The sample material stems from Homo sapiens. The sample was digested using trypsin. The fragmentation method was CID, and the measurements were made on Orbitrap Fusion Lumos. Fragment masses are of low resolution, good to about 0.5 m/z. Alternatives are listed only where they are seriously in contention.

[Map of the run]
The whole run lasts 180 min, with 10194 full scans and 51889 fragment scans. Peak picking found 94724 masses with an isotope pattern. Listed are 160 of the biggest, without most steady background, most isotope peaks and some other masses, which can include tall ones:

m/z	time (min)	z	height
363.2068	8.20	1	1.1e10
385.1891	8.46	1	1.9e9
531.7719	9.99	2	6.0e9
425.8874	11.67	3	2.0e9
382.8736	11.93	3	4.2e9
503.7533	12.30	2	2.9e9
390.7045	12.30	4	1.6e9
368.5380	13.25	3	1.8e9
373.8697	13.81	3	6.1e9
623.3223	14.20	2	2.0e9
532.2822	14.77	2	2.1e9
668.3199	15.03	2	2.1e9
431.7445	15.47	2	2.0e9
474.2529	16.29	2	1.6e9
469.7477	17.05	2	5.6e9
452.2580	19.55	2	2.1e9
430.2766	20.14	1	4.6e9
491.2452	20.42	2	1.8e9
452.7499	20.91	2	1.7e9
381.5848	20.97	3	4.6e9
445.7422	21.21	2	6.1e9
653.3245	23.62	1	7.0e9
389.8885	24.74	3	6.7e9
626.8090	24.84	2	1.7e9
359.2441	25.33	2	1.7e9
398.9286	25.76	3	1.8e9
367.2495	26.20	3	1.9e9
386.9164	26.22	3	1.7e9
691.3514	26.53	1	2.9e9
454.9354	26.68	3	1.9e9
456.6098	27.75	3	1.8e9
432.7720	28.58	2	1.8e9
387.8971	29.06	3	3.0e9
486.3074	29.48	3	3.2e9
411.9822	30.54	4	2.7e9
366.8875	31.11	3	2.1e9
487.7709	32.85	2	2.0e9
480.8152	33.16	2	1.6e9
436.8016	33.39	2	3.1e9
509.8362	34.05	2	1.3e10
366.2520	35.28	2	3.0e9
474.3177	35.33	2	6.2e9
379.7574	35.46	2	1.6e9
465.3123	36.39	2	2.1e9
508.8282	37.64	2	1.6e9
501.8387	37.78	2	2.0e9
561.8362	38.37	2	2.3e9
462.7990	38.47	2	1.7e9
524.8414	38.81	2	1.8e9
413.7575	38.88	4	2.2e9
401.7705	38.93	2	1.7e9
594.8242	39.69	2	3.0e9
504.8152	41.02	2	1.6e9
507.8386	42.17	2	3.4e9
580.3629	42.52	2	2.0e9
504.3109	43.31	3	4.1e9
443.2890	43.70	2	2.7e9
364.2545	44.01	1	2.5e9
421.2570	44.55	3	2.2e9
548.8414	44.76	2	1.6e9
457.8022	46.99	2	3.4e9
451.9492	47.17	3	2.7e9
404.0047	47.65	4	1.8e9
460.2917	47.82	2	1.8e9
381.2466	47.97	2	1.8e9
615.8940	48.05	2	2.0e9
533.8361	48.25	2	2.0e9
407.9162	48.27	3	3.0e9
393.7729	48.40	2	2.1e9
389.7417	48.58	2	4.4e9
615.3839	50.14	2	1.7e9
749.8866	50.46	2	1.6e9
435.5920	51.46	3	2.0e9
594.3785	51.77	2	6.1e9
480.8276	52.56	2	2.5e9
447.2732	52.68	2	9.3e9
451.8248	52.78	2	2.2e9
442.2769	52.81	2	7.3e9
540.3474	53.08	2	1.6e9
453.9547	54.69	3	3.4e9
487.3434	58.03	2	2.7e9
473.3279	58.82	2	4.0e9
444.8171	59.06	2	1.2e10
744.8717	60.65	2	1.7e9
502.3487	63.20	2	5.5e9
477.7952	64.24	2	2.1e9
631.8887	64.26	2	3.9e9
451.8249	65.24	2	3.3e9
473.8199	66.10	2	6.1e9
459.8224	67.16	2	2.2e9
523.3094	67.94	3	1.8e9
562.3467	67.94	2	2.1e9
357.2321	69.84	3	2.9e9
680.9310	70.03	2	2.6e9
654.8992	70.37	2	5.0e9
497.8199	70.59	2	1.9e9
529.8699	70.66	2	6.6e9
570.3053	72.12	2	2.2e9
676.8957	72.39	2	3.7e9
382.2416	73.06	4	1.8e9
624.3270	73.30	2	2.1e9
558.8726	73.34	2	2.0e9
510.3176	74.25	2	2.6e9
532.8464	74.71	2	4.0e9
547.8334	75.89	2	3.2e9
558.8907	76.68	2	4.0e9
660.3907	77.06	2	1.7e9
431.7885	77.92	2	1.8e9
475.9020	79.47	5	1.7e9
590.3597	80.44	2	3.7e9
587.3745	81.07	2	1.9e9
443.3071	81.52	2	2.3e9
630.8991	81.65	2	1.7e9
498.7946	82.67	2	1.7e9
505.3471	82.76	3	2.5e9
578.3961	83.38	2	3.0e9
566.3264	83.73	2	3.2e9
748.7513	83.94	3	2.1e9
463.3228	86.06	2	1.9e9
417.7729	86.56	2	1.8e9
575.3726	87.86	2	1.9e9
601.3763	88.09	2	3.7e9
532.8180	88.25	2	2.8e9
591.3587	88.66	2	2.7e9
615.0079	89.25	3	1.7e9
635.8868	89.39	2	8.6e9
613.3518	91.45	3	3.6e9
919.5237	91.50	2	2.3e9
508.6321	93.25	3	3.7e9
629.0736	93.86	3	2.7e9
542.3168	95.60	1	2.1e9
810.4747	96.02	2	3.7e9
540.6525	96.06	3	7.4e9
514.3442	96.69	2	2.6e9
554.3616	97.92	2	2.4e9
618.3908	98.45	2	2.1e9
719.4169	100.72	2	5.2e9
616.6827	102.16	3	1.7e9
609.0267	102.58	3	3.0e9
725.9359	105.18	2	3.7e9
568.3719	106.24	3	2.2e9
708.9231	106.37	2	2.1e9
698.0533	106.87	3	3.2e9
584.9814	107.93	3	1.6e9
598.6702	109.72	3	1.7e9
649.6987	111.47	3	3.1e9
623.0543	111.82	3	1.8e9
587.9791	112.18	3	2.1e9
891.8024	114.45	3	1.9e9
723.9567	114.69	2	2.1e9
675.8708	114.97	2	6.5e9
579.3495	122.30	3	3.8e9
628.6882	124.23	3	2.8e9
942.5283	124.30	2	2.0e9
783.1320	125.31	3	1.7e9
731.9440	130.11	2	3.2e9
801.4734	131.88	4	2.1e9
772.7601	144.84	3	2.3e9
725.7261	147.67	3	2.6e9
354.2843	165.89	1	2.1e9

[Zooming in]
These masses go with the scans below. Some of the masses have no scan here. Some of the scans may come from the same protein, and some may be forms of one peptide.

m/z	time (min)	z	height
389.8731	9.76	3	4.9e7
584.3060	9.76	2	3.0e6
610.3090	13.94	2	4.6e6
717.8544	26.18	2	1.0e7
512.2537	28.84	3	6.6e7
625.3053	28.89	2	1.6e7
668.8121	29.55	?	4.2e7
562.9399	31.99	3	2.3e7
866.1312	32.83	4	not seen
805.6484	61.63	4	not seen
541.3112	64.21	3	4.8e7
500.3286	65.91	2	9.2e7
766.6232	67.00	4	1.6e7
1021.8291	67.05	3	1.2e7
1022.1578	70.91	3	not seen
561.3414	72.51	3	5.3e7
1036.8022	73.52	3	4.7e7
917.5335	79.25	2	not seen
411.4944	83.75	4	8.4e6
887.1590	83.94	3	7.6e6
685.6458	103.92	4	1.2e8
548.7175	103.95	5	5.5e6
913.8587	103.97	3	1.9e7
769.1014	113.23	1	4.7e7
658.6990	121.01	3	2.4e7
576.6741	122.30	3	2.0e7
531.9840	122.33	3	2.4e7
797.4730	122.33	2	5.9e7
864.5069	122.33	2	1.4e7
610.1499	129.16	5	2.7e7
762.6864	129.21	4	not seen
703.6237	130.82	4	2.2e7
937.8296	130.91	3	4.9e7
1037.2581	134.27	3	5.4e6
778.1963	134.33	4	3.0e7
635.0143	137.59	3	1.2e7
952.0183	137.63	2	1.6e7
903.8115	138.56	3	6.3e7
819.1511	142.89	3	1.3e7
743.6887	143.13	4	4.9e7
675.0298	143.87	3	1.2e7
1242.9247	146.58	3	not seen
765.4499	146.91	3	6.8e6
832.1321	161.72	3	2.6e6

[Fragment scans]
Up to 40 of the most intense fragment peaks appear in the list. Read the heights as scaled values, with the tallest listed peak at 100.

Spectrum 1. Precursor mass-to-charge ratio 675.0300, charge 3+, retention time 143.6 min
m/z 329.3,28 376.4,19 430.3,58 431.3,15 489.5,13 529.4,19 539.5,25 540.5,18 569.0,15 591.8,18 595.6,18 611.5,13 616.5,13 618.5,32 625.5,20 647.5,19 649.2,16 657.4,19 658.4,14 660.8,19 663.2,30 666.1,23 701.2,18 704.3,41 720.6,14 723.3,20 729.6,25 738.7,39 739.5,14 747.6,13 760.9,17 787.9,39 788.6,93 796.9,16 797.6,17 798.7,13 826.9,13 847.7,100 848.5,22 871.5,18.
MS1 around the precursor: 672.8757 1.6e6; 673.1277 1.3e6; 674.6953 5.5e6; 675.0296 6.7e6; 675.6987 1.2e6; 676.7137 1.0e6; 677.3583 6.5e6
Peak labels: -
First choice: no reliable match

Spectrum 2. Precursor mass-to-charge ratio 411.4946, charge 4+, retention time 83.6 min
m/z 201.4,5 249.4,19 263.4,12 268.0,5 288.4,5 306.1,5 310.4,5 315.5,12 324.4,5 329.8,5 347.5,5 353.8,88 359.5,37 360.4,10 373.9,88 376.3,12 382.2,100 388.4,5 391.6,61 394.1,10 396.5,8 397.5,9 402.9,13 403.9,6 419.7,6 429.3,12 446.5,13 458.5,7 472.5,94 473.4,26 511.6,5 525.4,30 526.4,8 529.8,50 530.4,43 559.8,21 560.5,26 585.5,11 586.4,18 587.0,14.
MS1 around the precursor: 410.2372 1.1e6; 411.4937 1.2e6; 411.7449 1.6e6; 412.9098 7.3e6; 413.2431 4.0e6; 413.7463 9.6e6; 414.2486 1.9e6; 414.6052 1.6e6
Peak labels: 288.4 = y(2) +LR | 359.5 = y(3) +A | 472.5 = y(4) +L | 585.5 = y(5) +I | 511.6 = y(9)++ | 559.8 = y(10)++ +P | 373.9 = y(10)+++ | 388.4 = b(2) +(tmt)-GT | 525.4 = b(3) +H | 263.4 = b(3)++ | 347.5 = b(5)++ +PA | 315.5 = b(7)+++ +IH | 529.8 = b(8)++ +D | 353.8 = b(8)+++ | 586.4 = b(9)++ +I | 391.6 = b(9)+++ | 429.3 = b(10)+++ +L | 473.4 = y(4) isotope | 526.4 = b(3) isotope
First choice: (tmt)-GTHPAIHDILALR (confidence 0.99)
Protein: LETM1 domain-containing protein 1 (LETMD1, Q6P1Q0)

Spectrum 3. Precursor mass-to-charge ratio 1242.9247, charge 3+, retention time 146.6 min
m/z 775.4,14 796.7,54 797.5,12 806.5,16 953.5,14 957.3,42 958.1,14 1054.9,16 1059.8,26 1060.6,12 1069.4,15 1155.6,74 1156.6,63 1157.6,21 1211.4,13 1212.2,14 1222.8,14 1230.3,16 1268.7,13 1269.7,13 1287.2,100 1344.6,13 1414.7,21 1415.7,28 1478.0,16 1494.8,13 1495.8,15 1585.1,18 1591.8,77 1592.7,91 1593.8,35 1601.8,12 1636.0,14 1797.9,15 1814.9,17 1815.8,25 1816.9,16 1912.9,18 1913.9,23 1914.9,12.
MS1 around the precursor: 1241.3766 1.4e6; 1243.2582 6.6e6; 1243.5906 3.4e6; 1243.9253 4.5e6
Peak labels: 775.4 = y(7) | 1268.7 = y(12) | 1494.8 = y(14) +PE | 1591.8 = y(15) +P | 796.7 = y(15)++ | 1815.8 = y(17) +SH | 1912.9 = y(18) +P | 957.3 = y(18)++ | 1344.6 = y(25)++ | 806.5 = b(5) | 953.5 = b(6) +F | 1414.7 = b(11) | 1814.9 = b(14) +WTL | 1230.3 = b(20)++ | 1585.1 = b(27)++ | 1212.2 = y(23)-H2O++ | 1155.6 = y(11) or b(8) | 1797.9 = b(14)-NH3 or y(17)-H2O | 1495.8 = y(14) isotope | 1592.7 = y(15) isotope | 1816.9 = y(17) isotope | 1913.9 = y(18) isotope
First choice: (tmt)-DFNSIFSDMGAWTLPSHPPELPGPESETPGER (confidence 0.90)
Protein: HCLS1-associated protein X-1 (HAX1, O00165)

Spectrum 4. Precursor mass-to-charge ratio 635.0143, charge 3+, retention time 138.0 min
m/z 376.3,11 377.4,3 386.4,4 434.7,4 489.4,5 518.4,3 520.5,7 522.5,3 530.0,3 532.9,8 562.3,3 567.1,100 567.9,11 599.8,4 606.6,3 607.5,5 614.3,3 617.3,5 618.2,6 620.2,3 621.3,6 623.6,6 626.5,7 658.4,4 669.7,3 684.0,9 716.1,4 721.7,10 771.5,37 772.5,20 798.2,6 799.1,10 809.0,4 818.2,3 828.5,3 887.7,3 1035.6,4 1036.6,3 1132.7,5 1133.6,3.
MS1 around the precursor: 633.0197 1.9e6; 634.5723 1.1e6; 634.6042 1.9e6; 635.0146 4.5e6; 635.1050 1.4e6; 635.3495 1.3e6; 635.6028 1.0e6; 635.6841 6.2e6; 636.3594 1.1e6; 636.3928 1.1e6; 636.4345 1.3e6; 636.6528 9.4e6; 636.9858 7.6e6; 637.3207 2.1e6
Peak labels: 1035.6 = y(8) | 518.4 = y(8)++ | 1132.7 = y(9) +P | 567.1 = y(9)++ | 623.6 = y(10)++ +L | 658.4 = b(3) +(tmt)-EIW | 771.5 = b(4) +L | 669.7 = b(9)++ | 772.5 = b(4) isotope | 1036.6 = y(8) isotope | 1133.6 = y(9) isotope
First choice: (tmt)-EIWLPPPQFYEVR (confidence 0.90)
Protein: Acyl-coenzyme A diphosphatase NUDT19 (NUDT19, A8MXV4)

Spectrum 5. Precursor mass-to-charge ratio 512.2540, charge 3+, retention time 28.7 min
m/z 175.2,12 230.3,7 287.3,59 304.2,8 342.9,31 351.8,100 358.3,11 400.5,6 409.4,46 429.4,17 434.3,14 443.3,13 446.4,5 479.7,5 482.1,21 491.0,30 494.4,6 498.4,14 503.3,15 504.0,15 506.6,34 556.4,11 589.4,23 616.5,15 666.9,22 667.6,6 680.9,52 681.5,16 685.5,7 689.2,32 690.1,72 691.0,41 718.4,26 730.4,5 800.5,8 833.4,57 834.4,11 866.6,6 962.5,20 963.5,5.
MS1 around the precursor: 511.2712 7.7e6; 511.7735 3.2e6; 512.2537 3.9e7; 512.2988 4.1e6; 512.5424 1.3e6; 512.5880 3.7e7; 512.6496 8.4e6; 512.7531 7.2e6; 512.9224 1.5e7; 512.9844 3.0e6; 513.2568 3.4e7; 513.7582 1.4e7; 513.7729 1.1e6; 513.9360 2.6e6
Peak labels: 175.2 = y(1) +R | 304.2 = y(2) +E | 287.3 = y(4)++ +LR | 351.8 = y(5)++ +E | 409.4 = y(6)++ +D | 358.3 = b(1) +(tmt)-Q | 429.4 = b(2) +A | 718.4 = b(4) +C(cam)E | 833.4 = b(5) +D | 962.5 = b(6) +E | 482.1 = b(6)++ | 616.5 = b(8)++ +LR | 680.9 = b(9)++ +E | 443.3 = y(3)-NH3 | 556.4 = y(4)-NH3 | 685.5 = y(5)-NH3 | 342.9 = y(5)-H2O++ | 800.5 = y(6)-NH3 | 400.5 = y(6)-H2O++ | 589.4 = b(3) or y(9)++ | 506.6 = parent-H2O+++ | 834.4 = b(5) isotope | 963.5 = b(6) isotope
First choice: (tmt)-QAC(cam)EDELRER (confidence 0.99)
Protein: E3 ubiquitin-protein ligase BRE1B (RNF40, O75150)

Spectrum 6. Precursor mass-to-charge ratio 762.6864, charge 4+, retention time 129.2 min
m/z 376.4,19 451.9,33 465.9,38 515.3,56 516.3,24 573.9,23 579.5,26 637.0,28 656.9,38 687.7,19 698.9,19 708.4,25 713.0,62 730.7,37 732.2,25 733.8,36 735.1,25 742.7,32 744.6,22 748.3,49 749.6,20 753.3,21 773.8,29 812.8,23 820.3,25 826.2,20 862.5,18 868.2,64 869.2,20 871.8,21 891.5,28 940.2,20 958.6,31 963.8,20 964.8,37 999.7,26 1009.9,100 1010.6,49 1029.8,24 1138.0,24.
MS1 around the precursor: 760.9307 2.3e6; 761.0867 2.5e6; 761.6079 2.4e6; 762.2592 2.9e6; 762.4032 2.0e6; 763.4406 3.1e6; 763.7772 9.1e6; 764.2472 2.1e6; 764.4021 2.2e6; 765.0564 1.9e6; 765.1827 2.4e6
Peak labels: 637.0 = y(11)++ | 868.2 = y(15)++ | 1009.9 = y(17)++ +PW | 465.9 = b(4)++ | 1029.8 = b(5) +V | 515.3 = b(5)++ | 656.9 = b(7)++ +PW | 687.7 = b(14)+++ | 1138.0 = b(16)++ +VD | 958.6 = b(21)+++
First choice: (tmt)-FK(tmt)PVVPWPHVEGVEVDLESIRR selected as M+1 (confidence 0.85)
Protein: N-acetylgalactosaminyltransferase 7 (GALNT7, Q86SF2)

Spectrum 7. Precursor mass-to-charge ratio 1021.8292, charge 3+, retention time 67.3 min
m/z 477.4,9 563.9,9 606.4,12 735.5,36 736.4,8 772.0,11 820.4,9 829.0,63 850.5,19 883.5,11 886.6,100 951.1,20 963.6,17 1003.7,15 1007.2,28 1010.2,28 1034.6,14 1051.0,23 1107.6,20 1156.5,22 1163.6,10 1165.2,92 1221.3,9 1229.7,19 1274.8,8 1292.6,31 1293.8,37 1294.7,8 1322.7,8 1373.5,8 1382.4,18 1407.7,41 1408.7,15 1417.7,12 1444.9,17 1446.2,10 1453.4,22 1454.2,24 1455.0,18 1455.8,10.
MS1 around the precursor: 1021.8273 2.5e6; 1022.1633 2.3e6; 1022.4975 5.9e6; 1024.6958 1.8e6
Peak labels: 477.4 = y(2) +TK(tmt) | 606.4 = y(3) +E | 735.5 = y(4) +E | 850.5 = y(5) +D | 963.6 = y(6) +L | 1034.6 = y(7) +A | 1163.6 = y(8) +E | 1292.6 = y(9) +E | 1407.7 = y(10) +D | 1382.4 = y(23)++ | 563.9 = b(9)++ | 829.0 = b(14)++ | 886.6 = b(15)++ +D | 951.1 = b(16)++ +E | 1051.0 = b(18)++ +EA | 1107.6 = b(19)++ +L | 1165.2 = b(20)++ +D | 1229.7 = b(21)++ +E | 1293.8 = b(22)++ +E | 883.5 = b(7)-NH3 | 1156.5 = b(20)-NH3++ or b(20)-H2O++ | 736.4 = y(4) isotope | 1408.7 = y(10) isotope
First choice: (tmt)-ASNGNARPETVTNDDEEALDEETK(tmt) (confidence 0.90)
Protein: RNA-binding protein 25 (RBM25, P49756)

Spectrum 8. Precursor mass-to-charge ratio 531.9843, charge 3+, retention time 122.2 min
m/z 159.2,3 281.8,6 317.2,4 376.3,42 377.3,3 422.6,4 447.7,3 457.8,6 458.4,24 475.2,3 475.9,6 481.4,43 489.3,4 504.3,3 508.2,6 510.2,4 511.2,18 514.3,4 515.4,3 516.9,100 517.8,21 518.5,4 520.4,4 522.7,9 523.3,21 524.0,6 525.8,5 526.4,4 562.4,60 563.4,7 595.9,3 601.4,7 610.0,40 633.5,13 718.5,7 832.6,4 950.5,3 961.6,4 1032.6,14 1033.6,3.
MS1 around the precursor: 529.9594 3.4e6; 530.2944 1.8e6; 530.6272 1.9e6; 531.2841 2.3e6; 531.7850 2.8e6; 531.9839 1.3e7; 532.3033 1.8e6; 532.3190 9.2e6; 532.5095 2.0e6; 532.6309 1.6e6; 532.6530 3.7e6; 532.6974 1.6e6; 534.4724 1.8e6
Peak labels: 376.3 = y(1) +K(tmt) | 562.4 = y(2) +W | 281.8 = y(2)++ | 633.5 = y(3) +A | 718.5 = b(4) | 832.6 = b(5) +N | 961.6 = b(6) +E | 481.4 = b(6)++ | 1032.6 = b(7) +A | 516.9 = b(7)++ | 610.0 = b(8)++ +W | 159.2 = imm(W) | 377.3 = y(1) isotope | 563.4 = y(2) isotope | 1033.6 = b(7) isotope
First choice: (tmt)-LVYLNEAWK(tmt) (confidence 0.99)
Protein: Vitamin K epoxide reductase complex subunit 1-like protein 1 (VKORC1L1, Q8N0U8)

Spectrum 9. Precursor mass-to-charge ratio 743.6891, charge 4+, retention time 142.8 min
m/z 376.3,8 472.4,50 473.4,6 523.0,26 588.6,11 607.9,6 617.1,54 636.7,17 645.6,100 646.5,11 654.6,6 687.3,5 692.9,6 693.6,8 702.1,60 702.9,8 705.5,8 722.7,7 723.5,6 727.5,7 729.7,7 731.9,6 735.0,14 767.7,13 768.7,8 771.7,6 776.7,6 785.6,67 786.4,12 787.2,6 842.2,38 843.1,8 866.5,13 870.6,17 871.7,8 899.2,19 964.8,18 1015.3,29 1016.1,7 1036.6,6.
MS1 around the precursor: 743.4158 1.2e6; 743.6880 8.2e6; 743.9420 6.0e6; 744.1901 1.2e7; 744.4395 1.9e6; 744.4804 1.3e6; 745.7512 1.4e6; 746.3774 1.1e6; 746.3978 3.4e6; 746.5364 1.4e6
Peak labels: 376.3 = y(1) +K(tmt) | 472.4 = y(4)++ +PLK(tmt) | 523.0 = y(5)++ +T | 588.6 = y(6)++ +M | 617.1 = y(7)++ +G | 645.6 = y(8)++ +G | 654.6 = b(4) | 767.7 = b(5) +L | 785.6 = b(12)++ | 842.2 = b(13)++ +L | 870.6 = b(14)++ +G | 899.2 = b(15)++ +G | 964.8 = b(16)++ +M | 1015.3 = b(17)++ +T | 702.1 = y(9)++ or y(15)+++ | 768.7 = b(5) isotope
First choice: (tmt)-VVLLLTDDQDEVLGGMTPLK(tmt)K(tmt) (confidence 0.90)
Protein: N-acetylglucosamine-6-sulfatase (GNS, P15586)

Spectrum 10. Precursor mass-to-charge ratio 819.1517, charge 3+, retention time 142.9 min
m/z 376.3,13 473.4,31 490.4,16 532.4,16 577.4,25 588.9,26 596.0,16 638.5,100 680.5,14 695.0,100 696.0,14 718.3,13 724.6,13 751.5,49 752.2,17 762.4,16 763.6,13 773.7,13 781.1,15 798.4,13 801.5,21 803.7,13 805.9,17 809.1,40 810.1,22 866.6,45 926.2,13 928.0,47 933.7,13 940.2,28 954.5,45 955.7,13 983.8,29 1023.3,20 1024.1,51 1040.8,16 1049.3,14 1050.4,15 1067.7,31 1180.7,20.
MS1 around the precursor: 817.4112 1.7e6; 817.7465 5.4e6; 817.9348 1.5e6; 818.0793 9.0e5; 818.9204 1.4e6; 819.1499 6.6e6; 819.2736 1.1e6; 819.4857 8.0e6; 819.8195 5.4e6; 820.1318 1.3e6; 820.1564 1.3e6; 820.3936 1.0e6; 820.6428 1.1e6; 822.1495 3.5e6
Peak labels: 376.3 = y(1) +K(tmt) | 490.4 = y(2) +N | 577.4 = y(3) +S | 724.6 = y(4) +F | 954.5 = y(6) +DD | 1067.7 = y(7) +I | 1180.7 = y(8) +L | 532.4 = b(5)++ | 588.9 = b(6)++ +I | 638.5 = b(7)++ +V | 695.0 = b(8)++ +L | 751.5 = b(9)++ +I | 809.1 = b(10)++ +D | 866.6 = b(11)++ +D | 940.2 = b(12)++ +F | 983.8 = b(13)++ +S | 1040.8 = b(14)++ +N | 926.2 = y(14)-H2O++ | 955.7 = y(6) isotope
First choice: (tmt)-K(tmt)YLAEIVLIDDFSNK(tmt) (confidence 0.99)
Protein: N-acetylgalactosaminyltransferase 7 (GALNT7, Q86SF2)

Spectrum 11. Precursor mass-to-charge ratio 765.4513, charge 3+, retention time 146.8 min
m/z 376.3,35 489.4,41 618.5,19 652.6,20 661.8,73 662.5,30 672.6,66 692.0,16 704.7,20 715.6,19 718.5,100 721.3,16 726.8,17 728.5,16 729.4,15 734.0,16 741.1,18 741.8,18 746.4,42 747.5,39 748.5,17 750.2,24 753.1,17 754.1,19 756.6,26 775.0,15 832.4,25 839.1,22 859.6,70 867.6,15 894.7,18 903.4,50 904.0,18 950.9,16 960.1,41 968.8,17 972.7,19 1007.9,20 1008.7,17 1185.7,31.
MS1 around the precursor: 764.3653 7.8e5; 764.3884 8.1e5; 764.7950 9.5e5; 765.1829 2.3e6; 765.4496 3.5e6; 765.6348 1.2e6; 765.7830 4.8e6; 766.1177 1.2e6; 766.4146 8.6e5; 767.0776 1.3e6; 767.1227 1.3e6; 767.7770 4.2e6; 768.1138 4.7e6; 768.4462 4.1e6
Peak labels: 376.3 = y(1) +K(tmt) | 489.4 = y(2) +L | 618.5 = y(3) +E | 746.4 = y(4) +Q | 859.6 = y(5) +I | 972.7 = y(6) +I | 968.8 = y(15)++ | 1185.7 = b(9) | 661.8 = b(10)++ +H | 718.5 = b(11)++ +I | 775.0 = b(12)++ +I | 839.1 = b(13)++ +Q | 903.4 = b(14)++ +E | 960.1 = b(15)++ +L | 728.5 = y(4)-H2O | 894.7 = b(14)-H2O++
First choice: (tmt)-ETLSVPTVEHIIQELK(tmt) (confidence 0.99)
Protein: 52 kDa repressor of the inhibitor of the protein kinase (THAP12, O43422)

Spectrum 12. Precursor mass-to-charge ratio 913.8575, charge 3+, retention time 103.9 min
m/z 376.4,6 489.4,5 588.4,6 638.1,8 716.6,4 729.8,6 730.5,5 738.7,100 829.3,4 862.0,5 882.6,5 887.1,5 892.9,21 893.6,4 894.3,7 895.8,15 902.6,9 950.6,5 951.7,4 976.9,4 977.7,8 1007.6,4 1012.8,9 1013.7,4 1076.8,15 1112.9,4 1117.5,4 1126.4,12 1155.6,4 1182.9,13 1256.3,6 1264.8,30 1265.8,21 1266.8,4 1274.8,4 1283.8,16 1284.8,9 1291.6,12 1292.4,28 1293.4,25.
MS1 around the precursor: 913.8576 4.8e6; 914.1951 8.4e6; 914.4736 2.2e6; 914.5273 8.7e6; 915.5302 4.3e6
Peak labels: 376.4 = y(1) +K(tmt) | 489.4 = y(2) +I | 588.4 = y(3) +V | 716.6 = y(4) +Q | 950.6 = y(6) +YA | 1264.8 = y(9) +GQE | 738.7 = b(8)++ | 895.8 = b(11)++ +GQE | 1012.8 = b(13)++ +YA | 1076.8 = b(14)++ +Q | 1126.4 = b(15)++ +V | 1182.9 = b(16)++ +I | 1265.8 = y(9) isotope
First choice: (tmt)-RELVFK(tmt)EDGQEYAQVIK(tmt) (confidence 0.99)
Protein: Eukaryotic translation initiation factor 1A, X-chromosomal (EIF1AX, P47813) (or a close relative)

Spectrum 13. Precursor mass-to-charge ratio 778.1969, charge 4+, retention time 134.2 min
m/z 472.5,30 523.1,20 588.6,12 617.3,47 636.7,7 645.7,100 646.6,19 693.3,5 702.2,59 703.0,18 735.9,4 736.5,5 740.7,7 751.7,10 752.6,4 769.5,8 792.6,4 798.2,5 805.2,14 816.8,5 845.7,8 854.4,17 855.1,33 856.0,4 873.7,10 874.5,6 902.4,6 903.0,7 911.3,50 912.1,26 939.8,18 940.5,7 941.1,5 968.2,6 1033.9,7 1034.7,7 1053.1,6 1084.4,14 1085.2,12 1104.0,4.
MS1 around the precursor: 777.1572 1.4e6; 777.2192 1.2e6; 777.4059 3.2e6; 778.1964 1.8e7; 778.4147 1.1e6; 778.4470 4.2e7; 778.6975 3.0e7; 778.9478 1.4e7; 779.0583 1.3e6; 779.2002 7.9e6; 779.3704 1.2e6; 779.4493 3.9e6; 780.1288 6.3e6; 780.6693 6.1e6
Relative to scan 9, this peptide measures about 138.03 Da heavier. The peaks in common include scan 9's y(4)++, y(5)++, y(6)++, y(7)++ and y(8)++. Shifted by that mass, divided by the ion's charge: scan 9's b(4) to 792.6 (b(7) here), b(12)++ to 854.4 (b(15)++ here), b(13)++ to 911.3 (b(16)++ here), b(14)++ to 939.8 (b(17)++ here), b(15)++ to 968.2 (b(18)++ here).
Peak labels: 472.5 = y(4)++ | 523.1 = y(5)++ +T | 588.6 = y(6)++ +M | 617.3 = y(7)++ +G | 645.7 = y(8)++ +G | 751.7 = y(10)++ +VL | 873.7 = y(12)++ +DE | 792.6 = b(7) | 805.2 = b(14)++ | 854.4 = b(15)++ +V | 911.3 = b(16)++ +L | 939.8 = b(17)++ +G | 968.2 = b(18)++ +G | 1084.4 = b(20)++ +MT | 702.2 = y(15)+++ or y(9)++
First choice: RPNVVLLLTDDQDEVLGGMTPLK(tmt)K(tmt) (confidence 0.99)
Protein: N-acetylglucosamine-6-sulfatase (GNS, P15586)

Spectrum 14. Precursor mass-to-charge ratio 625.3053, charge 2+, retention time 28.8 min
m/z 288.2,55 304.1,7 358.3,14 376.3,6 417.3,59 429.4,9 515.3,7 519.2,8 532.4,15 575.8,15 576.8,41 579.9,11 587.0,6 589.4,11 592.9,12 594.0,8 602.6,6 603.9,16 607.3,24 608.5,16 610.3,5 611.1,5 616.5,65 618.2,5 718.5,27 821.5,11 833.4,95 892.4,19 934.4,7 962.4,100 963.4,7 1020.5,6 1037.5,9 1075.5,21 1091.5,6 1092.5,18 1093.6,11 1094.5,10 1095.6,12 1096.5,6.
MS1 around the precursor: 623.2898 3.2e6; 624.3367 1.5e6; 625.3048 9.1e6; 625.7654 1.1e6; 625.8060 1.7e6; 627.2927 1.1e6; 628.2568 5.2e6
Compared with scan 5, this peptide measures about 285.14 Da lighter. Shared peaks include that scan's b(1), b(2), b(4), b(5) and b(6).
Peak labels: 288.2 = y(2) +LR | 417.3 = y(3) +E | 532.4 = y(4) +D | 821.5 = y(6) +C(cam)E | 892.4 = y(7) +A | 358.3 = b(1) +(tmt)-Q | 429.4 = b(2) +A | 589.4 = b(3) +C(cam) | 718.5 = b(4) +E | 833.4 = b(5) +D | 962.4 = b(6) +E | 1075.5 = b(7) +L | 515.3 = y(4)-NH3 | 934.4 = a(6) | 616.5 = parent-H2O++ | 963.4 = b(6) isotope
First choice: (tmt)-QAC(cam)EDELR (confidence 0.99)
Protein: E3 ubiquitin-protein ligase BRE1B (RNF40, O75150)

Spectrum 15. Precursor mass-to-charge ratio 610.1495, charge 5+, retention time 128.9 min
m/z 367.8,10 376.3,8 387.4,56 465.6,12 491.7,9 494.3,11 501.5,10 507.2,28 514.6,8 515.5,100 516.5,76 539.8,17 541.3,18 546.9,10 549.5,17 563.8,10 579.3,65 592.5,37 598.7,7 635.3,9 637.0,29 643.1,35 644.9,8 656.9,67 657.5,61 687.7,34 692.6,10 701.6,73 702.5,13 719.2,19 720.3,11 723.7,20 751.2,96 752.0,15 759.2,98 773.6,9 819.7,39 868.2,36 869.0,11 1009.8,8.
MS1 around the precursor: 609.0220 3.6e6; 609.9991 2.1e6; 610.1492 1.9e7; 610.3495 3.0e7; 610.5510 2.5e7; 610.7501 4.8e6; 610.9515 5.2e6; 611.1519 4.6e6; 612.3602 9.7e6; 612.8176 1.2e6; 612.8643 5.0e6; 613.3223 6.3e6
Peak labels: 773.6 = y(6) | 387.4 = y(6)++ | 494.3 = y(8)++ +VD | 637.0 = y(11)++ +GVE | 701.6 = y(12)++ +E | 751.2 = y(13)++ +V | 819.7 = y(14)++ +H | 546.9 = y(14)+++ | 868.2 = y(15)++ +P | 579.3 = y(15)+++ | 1009.8 = y(17)++ +PW | 367.8 = b(2)++ +(tmt)-FK(tmt) | 515.5 = b(5)++ +PVV | 656.9 = b(7)++ +PW | 592.5 = b(11)+++ | 687.7 = b(14)+++ +GVE | 759.2 = b(16)+++ +VD | 692.6 = y(12)-H2O++
First choice: (tmt)-FK(tmt)PVVPWPHVEGVEVDLESIRR (confidence 0.99)
Protein: N-acetylgalactosaminyltransferase 7 (GALNT7, Q86SF2)

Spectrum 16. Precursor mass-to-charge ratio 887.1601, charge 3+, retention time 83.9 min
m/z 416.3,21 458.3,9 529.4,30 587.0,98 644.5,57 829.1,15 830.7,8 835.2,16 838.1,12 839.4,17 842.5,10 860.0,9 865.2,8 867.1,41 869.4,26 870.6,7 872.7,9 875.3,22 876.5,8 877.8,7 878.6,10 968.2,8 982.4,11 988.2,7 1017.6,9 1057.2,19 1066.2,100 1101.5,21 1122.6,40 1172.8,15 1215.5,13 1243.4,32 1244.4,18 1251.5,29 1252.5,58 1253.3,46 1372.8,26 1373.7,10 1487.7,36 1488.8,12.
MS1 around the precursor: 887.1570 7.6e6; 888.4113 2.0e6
Peak labels: 458.3 = y(4) | 1172.8 = y(6) +K(tmt)K(tmt) | 587.0 = y(6)++ | 644.5 = y(7)++ +D | 839.4 = y(11)++ | 968.2 = y(13)++ +QE | 1017.6 = y(14)++ +V | 1066.2 = y(15)++ +P | 1122.6 = y(16)++ +L | 416.3 = b(1) +(tmt)-W | 529.4 = b(2) +L | 1372.8 = b(10) | 1487.7 = b(11) +D | 1101.5 = b(13)++ +K(tmt)K(tmt) | 1243.4 = b(16)++ +PGE | 830.7 = y(11)-H2O++ | 1057.2 = y(15)-H2O++ | 1373.7 = b(10) isotope | 1488.8 = b(11) isotope
First choice: (tmt)-WLPVQESSTDDK(tmt)K(tmt)PGER (confidence 0.99)
Protein: Signal peptidase complex subunit 1 (SPCS1, Q9Y6A9)

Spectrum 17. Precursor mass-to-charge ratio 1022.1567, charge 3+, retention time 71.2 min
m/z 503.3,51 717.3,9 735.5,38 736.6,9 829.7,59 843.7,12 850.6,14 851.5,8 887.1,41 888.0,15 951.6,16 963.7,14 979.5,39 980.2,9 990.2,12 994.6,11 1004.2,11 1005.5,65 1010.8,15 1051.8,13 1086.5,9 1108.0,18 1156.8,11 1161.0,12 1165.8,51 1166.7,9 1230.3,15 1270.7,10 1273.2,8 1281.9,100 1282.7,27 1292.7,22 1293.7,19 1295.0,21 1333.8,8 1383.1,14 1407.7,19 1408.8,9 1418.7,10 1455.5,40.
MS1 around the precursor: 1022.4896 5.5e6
Relative to scan 7, this peptide measures about 0.98 Da heavier. The peaks in common include that scan's b(19)++, y(4), y(5), y(6), y(9) and y(10).
Peak labels: 735.5 = y(4) | 850.6 = y(5) +D | 963.7 = y(6) +L | 1292.7 = y(9) +EEA | 1407.7 = y(10) +D | 1161.0 = y(18)++ | 1281.9 = y(21)++ +GNA | 503.3 = b(3) +(tmt)-ASN(deam) | 829.7 = b(14)++ | 887.1 = b(15)++ +D | 951.6 = b(16)++ +E | 1051.8 = b(18)++ +EA | 1108.0 = b(19)++ +L | 1165.8 = b(20)++ +D | 1230.3 = b(21)++ +E | 1295.0 = b(22)++ +E | 1156.8 = b(20)-H2O++ | 736.6 = y(4) isotope | 851.5 = y(5) isotope | 1293.7 = y(9) isotope | 1408.8 = y(10) isotope
First choice: (tmt)-ASN(deam)GNARPETVTNDDEEALDEETK(tmt) (confidence 0.80) or (tmt)-ASNGNARPETVTN(deam)DDEEALDEETK(tmt) (confidence 0.05)
Protein: RNA-binding protein 25 (RBM25, P49756)

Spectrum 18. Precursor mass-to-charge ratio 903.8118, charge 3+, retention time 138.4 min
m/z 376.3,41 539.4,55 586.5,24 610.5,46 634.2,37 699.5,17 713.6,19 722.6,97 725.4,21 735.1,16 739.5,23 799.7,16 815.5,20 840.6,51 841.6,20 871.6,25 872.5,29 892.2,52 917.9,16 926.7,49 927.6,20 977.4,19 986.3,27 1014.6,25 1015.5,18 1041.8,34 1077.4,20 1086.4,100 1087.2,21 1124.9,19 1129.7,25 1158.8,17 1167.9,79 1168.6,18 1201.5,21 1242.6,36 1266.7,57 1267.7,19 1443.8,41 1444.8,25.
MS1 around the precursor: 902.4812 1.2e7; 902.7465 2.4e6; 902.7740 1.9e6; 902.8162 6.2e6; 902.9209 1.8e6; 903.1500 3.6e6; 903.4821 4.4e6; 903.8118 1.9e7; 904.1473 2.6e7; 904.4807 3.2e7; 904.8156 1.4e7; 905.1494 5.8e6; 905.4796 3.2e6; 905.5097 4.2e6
Peak labels: 376.3 = y(1) +K(tmt) | 539.4 = y(2) +Y | 610.5 = y(3) +A | 739.5 = y(4) +E | 840.6 = y(5) +T | 1266.7 = y(9) | 634.2 = y(9)++ | 586.5 = b(3) +(tmt)-AVW | 1014.6 = b(7) | 1129.7 = b(8) +D | 1242.6 = b(9) +I | 1443.8 = b(11) +NS | 722.6 = b(11)++ | 986.3 = b(16)++ | 1086.4 = b(18)++ +EA | 1167.9 = b(19)++ +Y | 725.4 = y(11)-H2O++ | 713.6 = b(11)-H2O++ | 926.7 = b(15)-H2O++ | 1041.8 = b(17)-H2O++ | 1158.8 = b(19)-H2O++ | 841.6 = y(5) isotope | 1015.5 = b(7) isotope | 1267.7 = y(9) isotope | 1444.8 = b(11) isotope
First choice: (tmt)-AVWPTMVDINSPESLTEAYK(tmt) (confidence 0.99)
Protein: Peroxisomal acyl-coenzyme A oxidase 1 (ACOX1, Q15067)

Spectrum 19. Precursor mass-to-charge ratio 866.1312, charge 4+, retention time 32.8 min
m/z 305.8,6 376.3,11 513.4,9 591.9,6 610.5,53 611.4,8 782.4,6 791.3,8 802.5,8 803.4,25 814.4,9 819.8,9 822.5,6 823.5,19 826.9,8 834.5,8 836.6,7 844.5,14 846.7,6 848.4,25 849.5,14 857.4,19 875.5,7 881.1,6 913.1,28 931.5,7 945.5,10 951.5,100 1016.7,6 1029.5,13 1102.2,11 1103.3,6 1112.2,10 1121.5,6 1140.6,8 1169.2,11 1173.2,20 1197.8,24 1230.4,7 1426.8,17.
Peak labels: 376.3 = y(1) +K(tmt) | 513.4 = y(2) +H | 610.5 = y(3) +P | 305.8 = y(3)++ | 1112.2 = y(24)++ | 1140.6 = y(25)++ +G | 1169.2 = y(26)++ +G | 1197.8 = y(27)++ +G | 844.5 = y(28)+++ +H | 803.4 = b(6) | 931.5 = b(7) +Q | 591.9 = b(10)++ +HGG | 791.3 = b(17)++ | 826.9 = b(18)++ +A | 1173.2 = b(28)++ | 1230.4 = b(29)++ +N | 1426.8 = b(32)++ +YDD | 951.5 = b(32)+++ | 1029.5 = b(34)+++ +PH | 822.5 = y(5)-H2O | 823.5 = y(5)-NH3 | 782.4 = b(17)-H2O++ | 846.7 = b(19)-H2O++ | 611.4 = y(3) isotope
First choice: (tmt)-TDNAGDQHGGGGGGGGGAGAAGGGGGGENYDDPHK(tmt) with a sodium ion in place of a proton (+21.982 Da); the site is not settled (confidence 0.40)
Protein: Heterogeneous nuclear ribonucleoprotein L (HNRNPL, P14866), if the peptide is right

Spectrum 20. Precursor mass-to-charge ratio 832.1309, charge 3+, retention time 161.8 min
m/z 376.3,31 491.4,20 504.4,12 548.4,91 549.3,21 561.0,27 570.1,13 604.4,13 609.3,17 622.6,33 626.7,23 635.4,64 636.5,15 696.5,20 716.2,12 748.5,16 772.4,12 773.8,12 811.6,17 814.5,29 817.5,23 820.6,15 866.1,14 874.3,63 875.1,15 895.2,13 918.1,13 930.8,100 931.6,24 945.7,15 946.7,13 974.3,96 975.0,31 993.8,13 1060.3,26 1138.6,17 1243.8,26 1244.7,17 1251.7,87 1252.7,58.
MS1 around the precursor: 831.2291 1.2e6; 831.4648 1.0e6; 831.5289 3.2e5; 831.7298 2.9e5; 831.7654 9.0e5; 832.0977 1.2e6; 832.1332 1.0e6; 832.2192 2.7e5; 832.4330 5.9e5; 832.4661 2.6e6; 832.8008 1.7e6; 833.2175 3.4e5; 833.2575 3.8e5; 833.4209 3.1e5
Peak labels: 376.3 = y(1) +K(tmt) | 491.4 = y(2) +D | 548.4 = y(3) +G | 635.4 = y(4) +S | 748.5 = y(5) +L | 1243.8 = y(10) | 622.6 = y(10)++ | 1138.6 = b(8) | 570.1 = b(8)++ | 1251.7 = b(9) +L | 626.7 = b(9)++ | 817.5 = b(13)++ | 874.3 = b(14)++ +L | 930.8 = b(15)++ +L | 974.3 = b(16)++ +S | 1060.3 = b(18)++ +GD | 993.8 = b(17)-H2O++ or y(17)-NH3++ | 636.5 = y(4) isotope | 1244.7 = y(10) isotope | 1252.7 = b(9) isotope
First choice: (tmt)-FDGIFESLLPIN(deam)GLLSGDK(tmt) (confidence 0.95)
Protein: Epidermal growth factor receptor substrate 15-like 1 (EPS15L1, Q9UBC2)

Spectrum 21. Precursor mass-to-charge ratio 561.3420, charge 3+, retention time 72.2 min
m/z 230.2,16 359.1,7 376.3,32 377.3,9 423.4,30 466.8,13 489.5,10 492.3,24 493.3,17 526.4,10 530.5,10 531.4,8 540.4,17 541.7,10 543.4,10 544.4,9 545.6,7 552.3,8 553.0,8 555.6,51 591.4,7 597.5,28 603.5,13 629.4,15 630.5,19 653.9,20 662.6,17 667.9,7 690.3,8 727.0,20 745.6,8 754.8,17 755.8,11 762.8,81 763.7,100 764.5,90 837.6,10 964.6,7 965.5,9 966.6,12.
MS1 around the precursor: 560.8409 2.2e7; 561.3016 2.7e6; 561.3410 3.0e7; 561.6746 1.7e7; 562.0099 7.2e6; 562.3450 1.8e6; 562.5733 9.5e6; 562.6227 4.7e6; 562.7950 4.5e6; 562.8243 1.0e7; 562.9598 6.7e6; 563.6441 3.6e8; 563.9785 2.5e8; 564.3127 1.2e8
Peak labels: 376.3 = y(1) +K(tmt) | 489.5 = y(2) +L | 603.5 = y(3) +N | 837.6 = y(5) +SF | 966.6 = y(6) +E | 662.6 = y(7)++ +K(tmt) | 359.1 = b(2)++ +(tmt)-EK(tmt) | 423.4 = b(3)++ +E | 466.8 = b(4)++ +S | 540.4 = b(5)++ +F | 597.5 = b(6)++ +N | 653.9 = b(7)++ +L | 555.6 = parent-H2O+++ | 377.3 = y(1) isotope
First choice: (tmt)-EK(tmt)ESFNLK(tmt) (confidence 0.99)
Protein: E3 ubiquitin-protein ligase BRE1B (RNF40, O75150)

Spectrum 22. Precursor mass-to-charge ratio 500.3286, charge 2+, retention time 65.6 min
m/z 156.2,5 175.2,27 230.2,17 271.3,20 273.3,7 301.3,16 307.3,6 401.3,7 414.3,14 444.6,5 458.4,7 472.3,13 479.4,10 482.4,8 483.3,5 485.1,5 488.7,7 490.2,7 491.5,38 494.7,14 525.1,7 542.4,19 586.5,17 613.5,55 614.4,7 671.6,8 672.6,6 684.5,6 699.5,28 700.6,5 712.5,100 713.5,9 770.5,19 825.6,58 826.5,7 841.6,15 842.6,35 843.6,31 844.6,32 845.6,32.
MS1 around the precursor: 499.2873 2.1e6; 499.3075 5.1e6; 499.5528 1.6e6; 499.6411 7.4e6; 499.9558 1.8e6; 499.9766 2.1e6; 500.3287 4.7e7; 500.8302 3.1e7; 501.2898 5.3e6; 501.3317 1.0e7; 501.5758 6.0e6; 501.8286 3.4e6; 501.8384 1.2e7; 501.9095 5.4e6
Peak labels: 175.2 = y(1) +R | 458.4 = y(4) +AVL | 586.5 = y(5) +Q | 699.5 = y(6) +I | 301.3 = b(1) +(tmt)-A | 414.3 = b(2) +I | 542.4 = b(3) +Q | 613.5 = b(4) +A | 712.5 = b(5) +V | 825.6 = b(6) +L | 271.3 = y(2)-NH3 | 273.3 = a(1) | 684.5 = a(5) | 491.5 = parent-H2O++ | 614.4 = b(4) isotope | 700.6 = y(6) isotope | 713.5 = b(5) isotope | 826.5 = b(6) isotope
First choice: (tmt)-AIQAVLR (confidence 0.99)
Protein: Peroxisomal acyl-coenzyme A oxidase 1 (ACOX1, Q15067)

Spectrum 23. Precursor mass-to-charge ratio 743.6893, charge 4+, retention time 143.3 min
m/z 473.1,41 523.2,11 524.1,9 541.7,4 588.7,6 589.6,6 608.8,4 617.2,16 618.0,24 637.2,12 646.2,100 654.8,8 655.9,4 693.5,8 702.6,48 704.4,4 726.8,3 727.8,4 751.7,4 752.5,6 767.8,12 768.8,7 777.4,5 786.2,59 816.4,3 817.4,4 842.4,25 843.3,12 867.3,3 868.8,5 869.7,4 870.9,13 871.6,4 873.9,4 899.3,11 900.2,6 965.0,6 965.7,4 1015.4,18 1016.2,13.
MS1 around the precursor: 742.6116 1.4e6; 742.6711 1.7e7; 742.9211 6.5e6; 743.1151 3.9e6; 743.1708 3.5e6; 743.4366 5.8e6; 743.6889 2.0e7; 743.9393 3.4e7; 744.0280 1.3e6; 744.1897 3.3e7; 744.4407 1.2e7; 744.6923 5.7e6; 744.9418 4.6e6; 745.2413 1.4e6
Same precursor as scan 9. The peaks in common include scan 9's b(13)++, b(14)++, b(15)++, b(17)++ and y(7)++.
Peak labels: 617.2 = y(7)++ | 751.7 = y(10)++ +VLG | 868.8 = b(6) | 842.4 = b(13)++ | 870.9 = b(14)++ +G | 899.3 = b(15)++ +G | 1015.4 = b(17)++ +MT | 523.2 = y(5)++ or b(3)-H2O
First choice: (tmt)-VVLLLTDDQDEVLGGMTPLK(tmt)K(tmt) (confidence 0.75)
Protein: N-acetylglucosamine-6-sulfatase (GNS, P15586), if the peptide is right

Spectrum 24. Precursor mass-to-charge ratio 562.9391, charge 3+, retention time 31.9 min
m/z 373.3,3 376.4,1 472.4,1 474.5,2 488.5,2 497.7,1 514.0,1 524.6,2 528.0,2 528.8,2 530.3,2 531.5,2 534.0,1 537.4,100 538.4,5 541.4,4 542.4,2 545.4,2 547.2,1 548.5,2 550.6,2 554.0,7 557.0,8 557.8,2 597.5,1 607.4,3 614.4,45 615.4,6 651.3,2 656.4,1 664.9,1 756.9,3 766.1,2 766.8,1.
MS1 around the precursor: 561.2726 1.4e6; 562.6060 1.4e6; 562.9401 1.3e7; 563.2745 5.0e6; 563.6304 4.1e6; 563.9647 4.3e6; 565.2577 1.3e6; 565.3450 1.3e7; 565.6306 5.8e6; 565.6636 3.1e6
Peak labels: 614.4 = y(5) | 607.4 = y(10)++ | 537.4 = b(7)++ | 651.3 = b(9)++ +PM | 756.9 = b(11)++ +PN | 615.4 = y(5) isotope
First choice: (tmt)-EDRDVNDPMPNR (confidence 0.98)
Protein: N-acetylgalactosaminyltransferase 7 (GALNT7, Q86SF2)

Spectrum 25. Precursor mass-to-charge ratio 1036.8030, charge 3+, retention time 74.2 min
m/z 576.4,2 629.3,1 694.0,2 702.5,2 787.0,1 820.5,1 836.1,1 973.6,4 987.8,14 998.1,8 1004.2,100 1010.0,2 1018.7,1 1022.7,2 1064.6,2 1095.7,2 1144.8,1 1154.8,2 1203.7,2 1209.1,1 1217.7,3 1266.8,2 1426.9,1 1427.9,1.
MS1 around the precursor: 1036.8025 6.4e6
Peak labels: -
First choice: not identified

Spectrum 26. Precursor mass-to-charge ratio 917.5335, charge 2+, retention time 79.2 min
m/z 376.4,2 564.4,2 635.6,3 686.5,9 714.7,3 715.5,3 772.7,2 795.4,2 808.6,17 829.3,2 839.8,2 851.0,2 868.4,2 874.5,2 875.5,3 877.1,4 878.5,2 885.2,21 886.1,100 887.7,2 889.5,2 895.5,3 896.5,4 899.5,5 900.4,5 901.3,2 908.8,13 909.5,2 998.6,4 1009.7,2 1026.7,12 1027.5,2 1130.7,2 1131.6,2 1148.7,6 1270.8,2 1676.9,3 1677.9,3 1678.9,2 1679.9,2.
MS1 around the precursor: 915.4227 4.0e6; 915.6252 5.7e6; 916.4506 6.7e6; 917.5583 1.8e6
Peak labels: 376.4 = y(1) +K(tmt) | 564.4 = y(3) +ST | 808.6 = y(5) +PF | 1148.7 = y(8) +QLV | 686.5 = b(4) | 1026.7 = b(7) +QLV | 1270.8 = b(9) +PF | 1130.7 = y(8)-H2O | 1131.6 = y(8)-NH3 | 1009.7 = b(7)-NH3 | 899.5 = a(6) | 998.6 = a(7) | 908.8 = parent-H2O++ | 1027.5 = b(7) isotope
First choice: (tmt)-QRGDQLVPFSTK(tmt) (confidence 0.90)
Protein: Transmembrane protein 43 (TMEM43, Q9BTV4)

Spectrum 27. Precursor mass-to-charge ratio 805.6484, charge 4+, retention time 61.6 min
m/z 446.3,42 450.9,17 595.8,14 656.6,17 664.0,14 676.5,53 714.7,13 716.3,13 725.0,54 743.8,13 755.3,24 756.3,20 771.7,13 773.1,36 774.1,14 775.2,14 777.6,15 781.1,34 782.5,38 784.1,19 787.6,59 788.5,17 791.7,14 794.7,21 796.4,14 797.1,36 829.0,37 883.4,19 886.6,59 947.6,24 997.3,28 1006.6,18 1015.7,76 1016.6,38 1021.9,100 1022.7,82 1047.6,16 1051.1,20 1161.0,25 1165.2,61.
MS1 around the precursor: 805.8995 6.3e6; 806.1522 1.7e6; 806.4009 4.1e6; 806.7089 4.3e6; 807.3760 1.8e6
Relative to scan 7, the neutral mass is about 156.10 Da heavier. Shared peaks include scan 7's b(14)++, b(15)++, b(18)++ and b(20)++.
Peak labels: 446.3 = y(5)++ | 595.8 = y(8)++ +ALD | 725.0 = y(10)++ +EE | 782.5 = y(11)++ +D | 947.6 = y(14)++ +TND | 1047.6 = y(16)++ +TV | 1161.0 = y(18)++ +PE | 450.9 = b(7)++ | 664.0 = b(11)++ | 714.7 = b(12)++ +T | 771.7 = b(13)++ +N | 829.0 = b(14)++ +D | 886.6 = b(15)++ +D | 1015.7 = b(17)++ +EE | 1051.1 = b(18)++ +A | 1165.2 = b(20)++ +LD | 883.4 = b(7)-NH3 | 997.3 = y(15)++ or b(8) | 1006.6 = y(6) or b(17)-H2O++
First choice: (tmt)-ASNGNARPETVTNDDEEALDEETK(tmt)R (confidence 0.99)
Protein: RNA-binding protein 25 (RBM25, P49756)

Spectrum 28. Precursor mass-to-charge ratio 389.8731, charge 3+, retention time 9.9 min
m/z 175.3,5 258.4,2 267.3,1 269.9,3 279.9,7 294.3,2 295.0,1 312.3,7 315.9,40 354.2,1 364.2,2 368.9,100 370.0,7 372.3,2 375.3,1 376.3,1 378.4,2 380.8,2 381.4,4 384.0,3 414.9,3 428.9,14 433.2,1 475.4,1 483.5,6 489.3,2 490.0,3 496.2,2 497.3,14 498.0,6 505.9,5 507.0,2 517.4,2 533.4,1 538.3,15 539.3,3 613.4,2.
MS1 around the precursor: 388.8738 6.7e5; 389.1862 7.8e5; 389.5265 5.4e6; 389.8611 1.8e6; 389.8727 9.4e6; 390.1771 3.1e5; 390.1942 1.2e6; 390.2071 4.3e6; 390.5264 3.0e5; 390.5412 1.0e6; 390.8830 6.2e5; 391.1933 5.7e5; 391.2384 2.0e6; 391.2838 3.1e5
Peak labels: 175.3 = y(1) +R | 312.3 = y(2) +H | 538.3 = y(4) +PE | 269.9 = y(4)++ | 258.4 = b(2)++ +(tmt)-ER | 315.9 = b(3)++ +D | 428.9 = b(5)++ +PE | 497.3 = b(6)++ or b(2)-H2O | 539.3 = y(4) isotope
First choice: (tmt)-ERDPEHR (confidence 0.98)
Protein: Vitamin K epoxide reductase complex subunit 1-like protein 1 (VKORC1L1, Q8N0U8)

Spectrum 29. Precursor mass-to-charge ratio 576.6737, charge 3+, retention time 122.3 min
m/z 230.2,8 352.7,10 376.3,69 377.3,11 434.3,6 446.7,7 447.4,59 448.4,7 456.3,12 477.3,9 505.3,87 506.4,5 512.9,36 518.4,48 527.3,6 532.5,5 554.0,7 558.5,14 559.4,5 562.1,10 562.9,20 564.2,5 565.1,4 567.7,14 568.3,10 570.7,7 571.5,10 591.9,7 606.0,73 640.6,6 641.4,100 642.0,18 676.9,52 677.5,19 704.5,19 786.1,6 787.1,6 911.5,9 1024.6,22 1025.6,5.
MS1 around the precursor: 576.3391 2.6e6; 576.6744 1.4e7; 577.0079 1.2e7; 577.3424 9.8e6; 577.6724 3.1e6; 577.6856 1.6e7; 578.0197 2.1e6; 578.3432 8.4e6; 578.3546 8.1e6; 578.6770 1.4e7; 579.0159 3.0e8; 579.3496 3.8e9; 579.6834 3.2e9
Peak labels: 376.3 = y(1) +K(tmt) | 447.4 = y(2) +A | 518.4 = y(3) +A | 704.5 = y(4) +W | 352.7 = y(4)++ | 571.5 = b(3) +(tmt)-ELV | 911.5 = b(6) +PQD | 456.3 = b(6)++ | 1024.6 = b(7) +L | 512.9 = b(7)++ | 606.0 = b(8)++ +W | 641.4 = b(9)++ +A | 676.9 = b(10)++ +A | 640.6 = a(4) | 377.3 = y(1) isotope | 448.4 = y(2) isotope | 1025.6 = b(7) isotope
First choice: (tmt)-ELVPQDLWAAK(tmt) (confidence 0.99)
Protein: Integrator complex subunit 10 (INTS10, Q9NVR2)

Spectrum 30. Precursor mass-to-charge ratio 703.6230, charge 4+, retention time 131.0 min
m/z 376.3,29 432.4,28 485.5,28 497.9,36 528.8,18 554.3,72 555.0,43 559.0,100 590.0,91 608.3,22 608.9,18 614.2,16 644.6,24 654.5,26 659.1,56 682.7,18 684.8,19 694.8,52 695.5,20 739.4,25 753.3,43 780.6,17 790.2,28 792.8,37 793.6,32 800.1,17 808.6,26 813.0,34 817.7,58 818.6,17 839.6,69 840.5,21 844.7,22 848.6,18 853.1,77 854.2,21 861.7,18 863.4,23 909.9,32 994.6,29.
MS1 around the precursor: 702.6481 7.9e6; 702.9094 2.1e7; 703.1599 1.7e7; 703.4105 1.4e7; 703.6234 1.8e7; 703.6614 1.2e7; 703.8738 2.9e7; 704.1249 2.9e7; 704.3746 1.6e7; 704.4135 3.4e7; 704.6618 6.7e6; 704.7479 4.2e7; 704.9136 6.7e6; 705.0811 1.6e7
Peak labels: 376.3 = y(1) +K(tmt) | 485.5 = y(6)++ | 559.0 = y(7)++ +F | 608.3 = y(8)++ +V | 659.1 = y(9)++ +T | 753.3 = y(11)++ +TS | 817.7 = y(12)++ +E | 853.1 = y(13)++ +A | 909.9 = y(14)++ +L | 863.4 = b(6) | 994.6 = b(7) +M | 654.5 = b(10)++ +LAE | 848.6 = b(14)++ | 808.6 = y(12)-H2O++ | 739.4 = b(12)-H2O++ | 839.6 = b(14)-H2O++
First choice: (tmt)-AITYNAMLAETSTVFHQNDVK(tmt) (confidence 0.99)
Protein: Transmembrane protein 70, mitochondrial (TMEM70, Q9BUB7)

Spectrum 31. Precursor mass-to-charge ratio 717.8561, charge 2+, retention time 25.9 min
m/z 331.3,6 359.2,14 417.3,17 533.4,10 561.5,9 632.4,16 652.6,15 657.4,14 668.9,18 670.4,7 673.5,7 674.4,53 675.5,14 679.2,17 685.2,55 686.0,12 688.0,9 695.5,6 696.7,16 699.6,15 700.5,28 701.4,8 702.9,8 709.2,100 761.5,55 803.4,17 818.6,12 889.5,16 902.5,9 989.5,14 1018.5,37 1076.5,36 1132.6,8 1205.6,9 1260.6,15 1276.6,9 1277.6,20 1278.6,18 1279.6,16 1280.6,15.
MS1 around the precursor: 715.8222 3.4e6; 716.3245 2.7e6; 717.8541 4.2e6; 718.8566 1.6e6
Peak labels: 417.3 = y(3) +NQR | 674.4 = y(6) +GAE | 803.4 = y(7) +E | 902.5 = y(8) +V | 989.5 = y(9) +S | 1076.5 = y(10) +S | 359.2 = b(1) +(tmt)-E | 533.4 = b(3) +SS | 632.4 = b(4) +V | 761.5 = b(5) +E | 818.6 = b(6) +G | 889.5 = b(7) +A | 1018.5 = b(8) +E | 1132.6 = b(9) +N | 1260.6 = b(10) +Q | 331.3 = a(1) | 709.2 = parent-H2O++ | 675.5 = y(6) isotope
First choice: (tmt)-ESSVEGAENQR (confidence 0.99)
Protein: Nuclear receptor coactivator 3 (NCOA3, Q9Y6Q9)

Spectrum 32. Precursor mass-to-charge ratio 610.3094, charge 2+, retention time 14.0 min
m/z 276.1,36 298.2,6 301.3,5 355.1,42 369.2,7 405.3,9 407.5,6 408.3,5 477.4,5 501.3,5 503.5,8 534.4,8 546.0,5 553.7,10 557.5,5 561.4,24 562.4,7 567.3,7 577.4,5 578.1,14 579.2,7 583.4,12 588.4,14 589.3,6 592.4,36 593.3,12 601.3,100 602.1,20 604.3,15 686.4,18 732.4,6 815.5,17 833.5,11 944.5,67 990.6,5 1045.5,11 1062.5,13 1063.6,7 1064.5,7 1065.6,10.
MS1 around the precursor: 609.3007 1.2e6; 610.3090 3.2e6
Peak labels: 276.1 = y(2) +TR | 405.3 = y(3) +E | 534.4 = y(4) +E | 301.3 = b(1) +(tmt)-A | 557.5 = b(3) +QQ | 686.4 = b(4) +E | 815.5 = b(5) +E | 944.5 = b(6) +E | 1045.5 = b(7) +T | 601.3 = parent-H2O++
First choice: (tmt)-AQQEEETR (confidence 0.99)
Protein: Unconventional myosin-X (MYO10, Q9HD67)

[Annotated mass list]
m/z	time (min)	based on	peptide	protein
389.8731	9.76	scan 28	(tmt)-ERDPEHR	VKORC1L1
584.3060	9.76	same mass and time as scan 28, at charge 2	(tmt)-ERDPEHR	VKORC1L1
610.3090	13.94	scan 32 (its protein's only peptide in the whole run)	(tmt)-AQQEEETR	MYO10 (rests on one peptide)
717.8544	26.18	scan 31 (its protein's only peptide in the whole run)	(tmt)-ESSVEGAENQR	NCOA3 (rests on one peptide)
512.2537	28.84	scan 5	(tmt)-QAC(cam)EDELRER	RNF40
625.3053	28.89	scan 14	(tmt)-QAC(cam)EDELR	RNF40
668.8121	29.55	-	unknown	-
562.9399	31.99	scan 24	(tmt)-EDRDVNDPMPNR	GALNT7
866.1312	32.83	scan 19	(tmt)-TDNAGDQHGGGGGGGGGAGAAGGGGGGENYDDPHK(tmt) + a sodium ion in place of a proton (+21.982 Da) (site open) (only a guess)	HNRNPL, if the peptide is right
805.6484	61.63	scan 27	(tmt)-ASNGNARPETVTNDDEEALDEETK(tmt)R	RBM25
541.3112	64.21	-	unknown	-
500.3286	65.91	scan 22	(tmt)-AIQAVLR	ACOX1
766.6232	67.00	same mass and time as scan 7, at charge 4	(tmt)-ASNGNARPETVTNDDEEALDEETK(tmt)	RBM25
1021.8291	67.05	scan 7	(tmt)-ASNGNARPETVTNDDEEALDEETK(tmt)	RBM25
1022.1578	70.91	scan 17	(tmt)-ASN(deam)GNARPETVTNDDEEALDEETK(tmt) (site uncertain)	RBM25
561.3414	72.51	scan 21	(tmt)-EK(tmt)ESFNLK(tmt)	RNF40
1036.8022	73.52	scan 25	unknown	-
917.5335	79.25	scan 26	(tmt)-QRGDQLVPFSTK(tmt)	TMEM43
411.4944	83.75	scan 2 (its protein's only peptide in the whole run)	(tmt)-GTHPAIHDILALR	LETMD1 (rests on one peptide)
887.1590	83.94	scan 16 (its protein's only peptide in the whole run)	(tmt)-WLPVQESSTDDK(tmt)K(tmt)PGER	SPCS1 (rests on one peptide)
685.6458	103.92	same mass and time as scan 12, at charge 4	(tmt)-RELVFK(tmt)EDGQEYAQVIK(tmt)	EIF1AX (or a close relative)
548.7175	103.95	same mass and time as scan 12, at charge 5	(tmt)-RELVFK(tmt)EDGQEYAQVIK(tmt)	EIF1AX (or a close relative)
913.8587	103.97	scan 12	(tmt)-RELVFK(tmt)EDGQEYAQVIK(tmt)	EIF1AX (or a close relative)
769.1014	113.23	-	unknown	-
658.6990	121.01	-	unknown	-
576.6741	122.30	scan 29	(tmt)-ELVPQDLWAAK(tmt)	INTS10
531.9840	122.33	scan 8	(tmt)-LVYLNEAWK(tmt)	VKORC1L1
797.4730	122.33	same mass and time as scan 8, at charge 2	(tmt)-LVYLNEAWK(tmt)	VKORC1L1
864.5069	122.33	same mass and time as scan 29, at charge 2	(tmt)-ELVPQDLWAAK(tmt)	INTS10
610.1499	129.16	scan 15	(tmt)-FK(tmt)PVVPWPHVEGVEVDLESIRR	GALNT7
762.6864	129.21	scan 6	(tmt)-FK(tmt)PVVPWPHVEGVEVDLESIRR selected as M+1	GALNT7
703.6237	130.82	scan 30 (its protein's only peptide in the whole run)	(tmt)-AITYNAMLAETSTVFHQNDVK(tmt)	TMEM70 (rests on one peptide)
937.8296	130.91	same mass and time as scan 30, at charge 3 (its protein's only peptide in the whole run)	(tmt)-AITYNAMLAETSTVFHQNDVK(tmt)	TMEM70 (rests on one peptide)
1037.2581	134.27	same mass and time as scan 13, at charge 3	RPNVVLLLTDDQDEVLGGMTPLK(tmt)K(tmt)	GNS
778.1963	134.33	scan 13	RPNVVLLLTDDQDEVLGGMTPLK(tmt)K(tmt)	GNS
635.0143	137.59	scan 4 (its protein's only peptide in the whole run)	(tmt)-EIWLPPPQFYEVR	NUDT19 (rests on one peptide)
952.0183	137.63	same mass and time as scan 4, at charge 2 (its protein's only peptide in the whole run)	(tmt)-EIWLPPPQFYEVR	NUDT19 (rests on one peptide)
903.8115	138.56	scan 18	(tmt)-AVWPTMVDINSPESLTEAYK(tmt)	ACOX1
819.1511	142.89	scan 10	(tmt)-K(tmt)YLAEIVLIDDFSNK(tmt)	GALNT7
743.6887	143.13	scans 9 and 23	(tmt)-VVLLLTDDQDEVLGGMTPLK(tmt)K(tmt)	GNS
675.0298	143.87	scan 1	unknown	-
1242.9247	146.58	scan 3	(tmt)-DFNSIFSDMGAWTLPSHPPELPGPESETPGER	HAX1
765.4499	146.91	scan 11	(tmt)-ETLSVPTVEHIIQELK(tmt)	THAP12
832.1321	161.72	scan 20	(tmt)-FDGIFESLLPIN(deam)GLLSGDK(tmt)	EPS15L1

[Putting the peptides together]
- Scans 5, 14 and 21: 3 peptides of E3 ubiquitin-protein ligase BRE1B (RNF40, O75150). These scans cover residues 67-76 and 899-906 of its 1001 residues.
- Scans 6, 10, 15 and 24: 3 peptides of N-acetylgalactosaminyltransferase 7 (GALNT7, Q86SF2). These scans cover residues 43-54, 66-87 and 237-251 of its 657 residues.
- Scans 7, 17 and 27: 2 peptides of RNA-binding protein 25 (RBM25, P49756). These scans cover residues 178-202 of its 843 residues.
- Scans 8 and 28: 2 peptides of Vitamin K epoxide reductase complex subunit 1-like protein 1 (VKORC1L1, Q8N0U8). These scans cover residues 41-47 and 160-168 of its 176 residues.
- Scans 9 and 13: 2 peptides of N-acetylglucosamine-6-sulfatase (GNS, P15586). These scans cover residues 46-69 of its 552 residues. Scan 23 may belong here too.
- Scans 18 and 22: 2 peptides of Peroxisomal acyl-coenzyme A oxidase 1 (ACOX1, Q15067). These scans cover residues 469-488 and 550-556 of its 660 residues.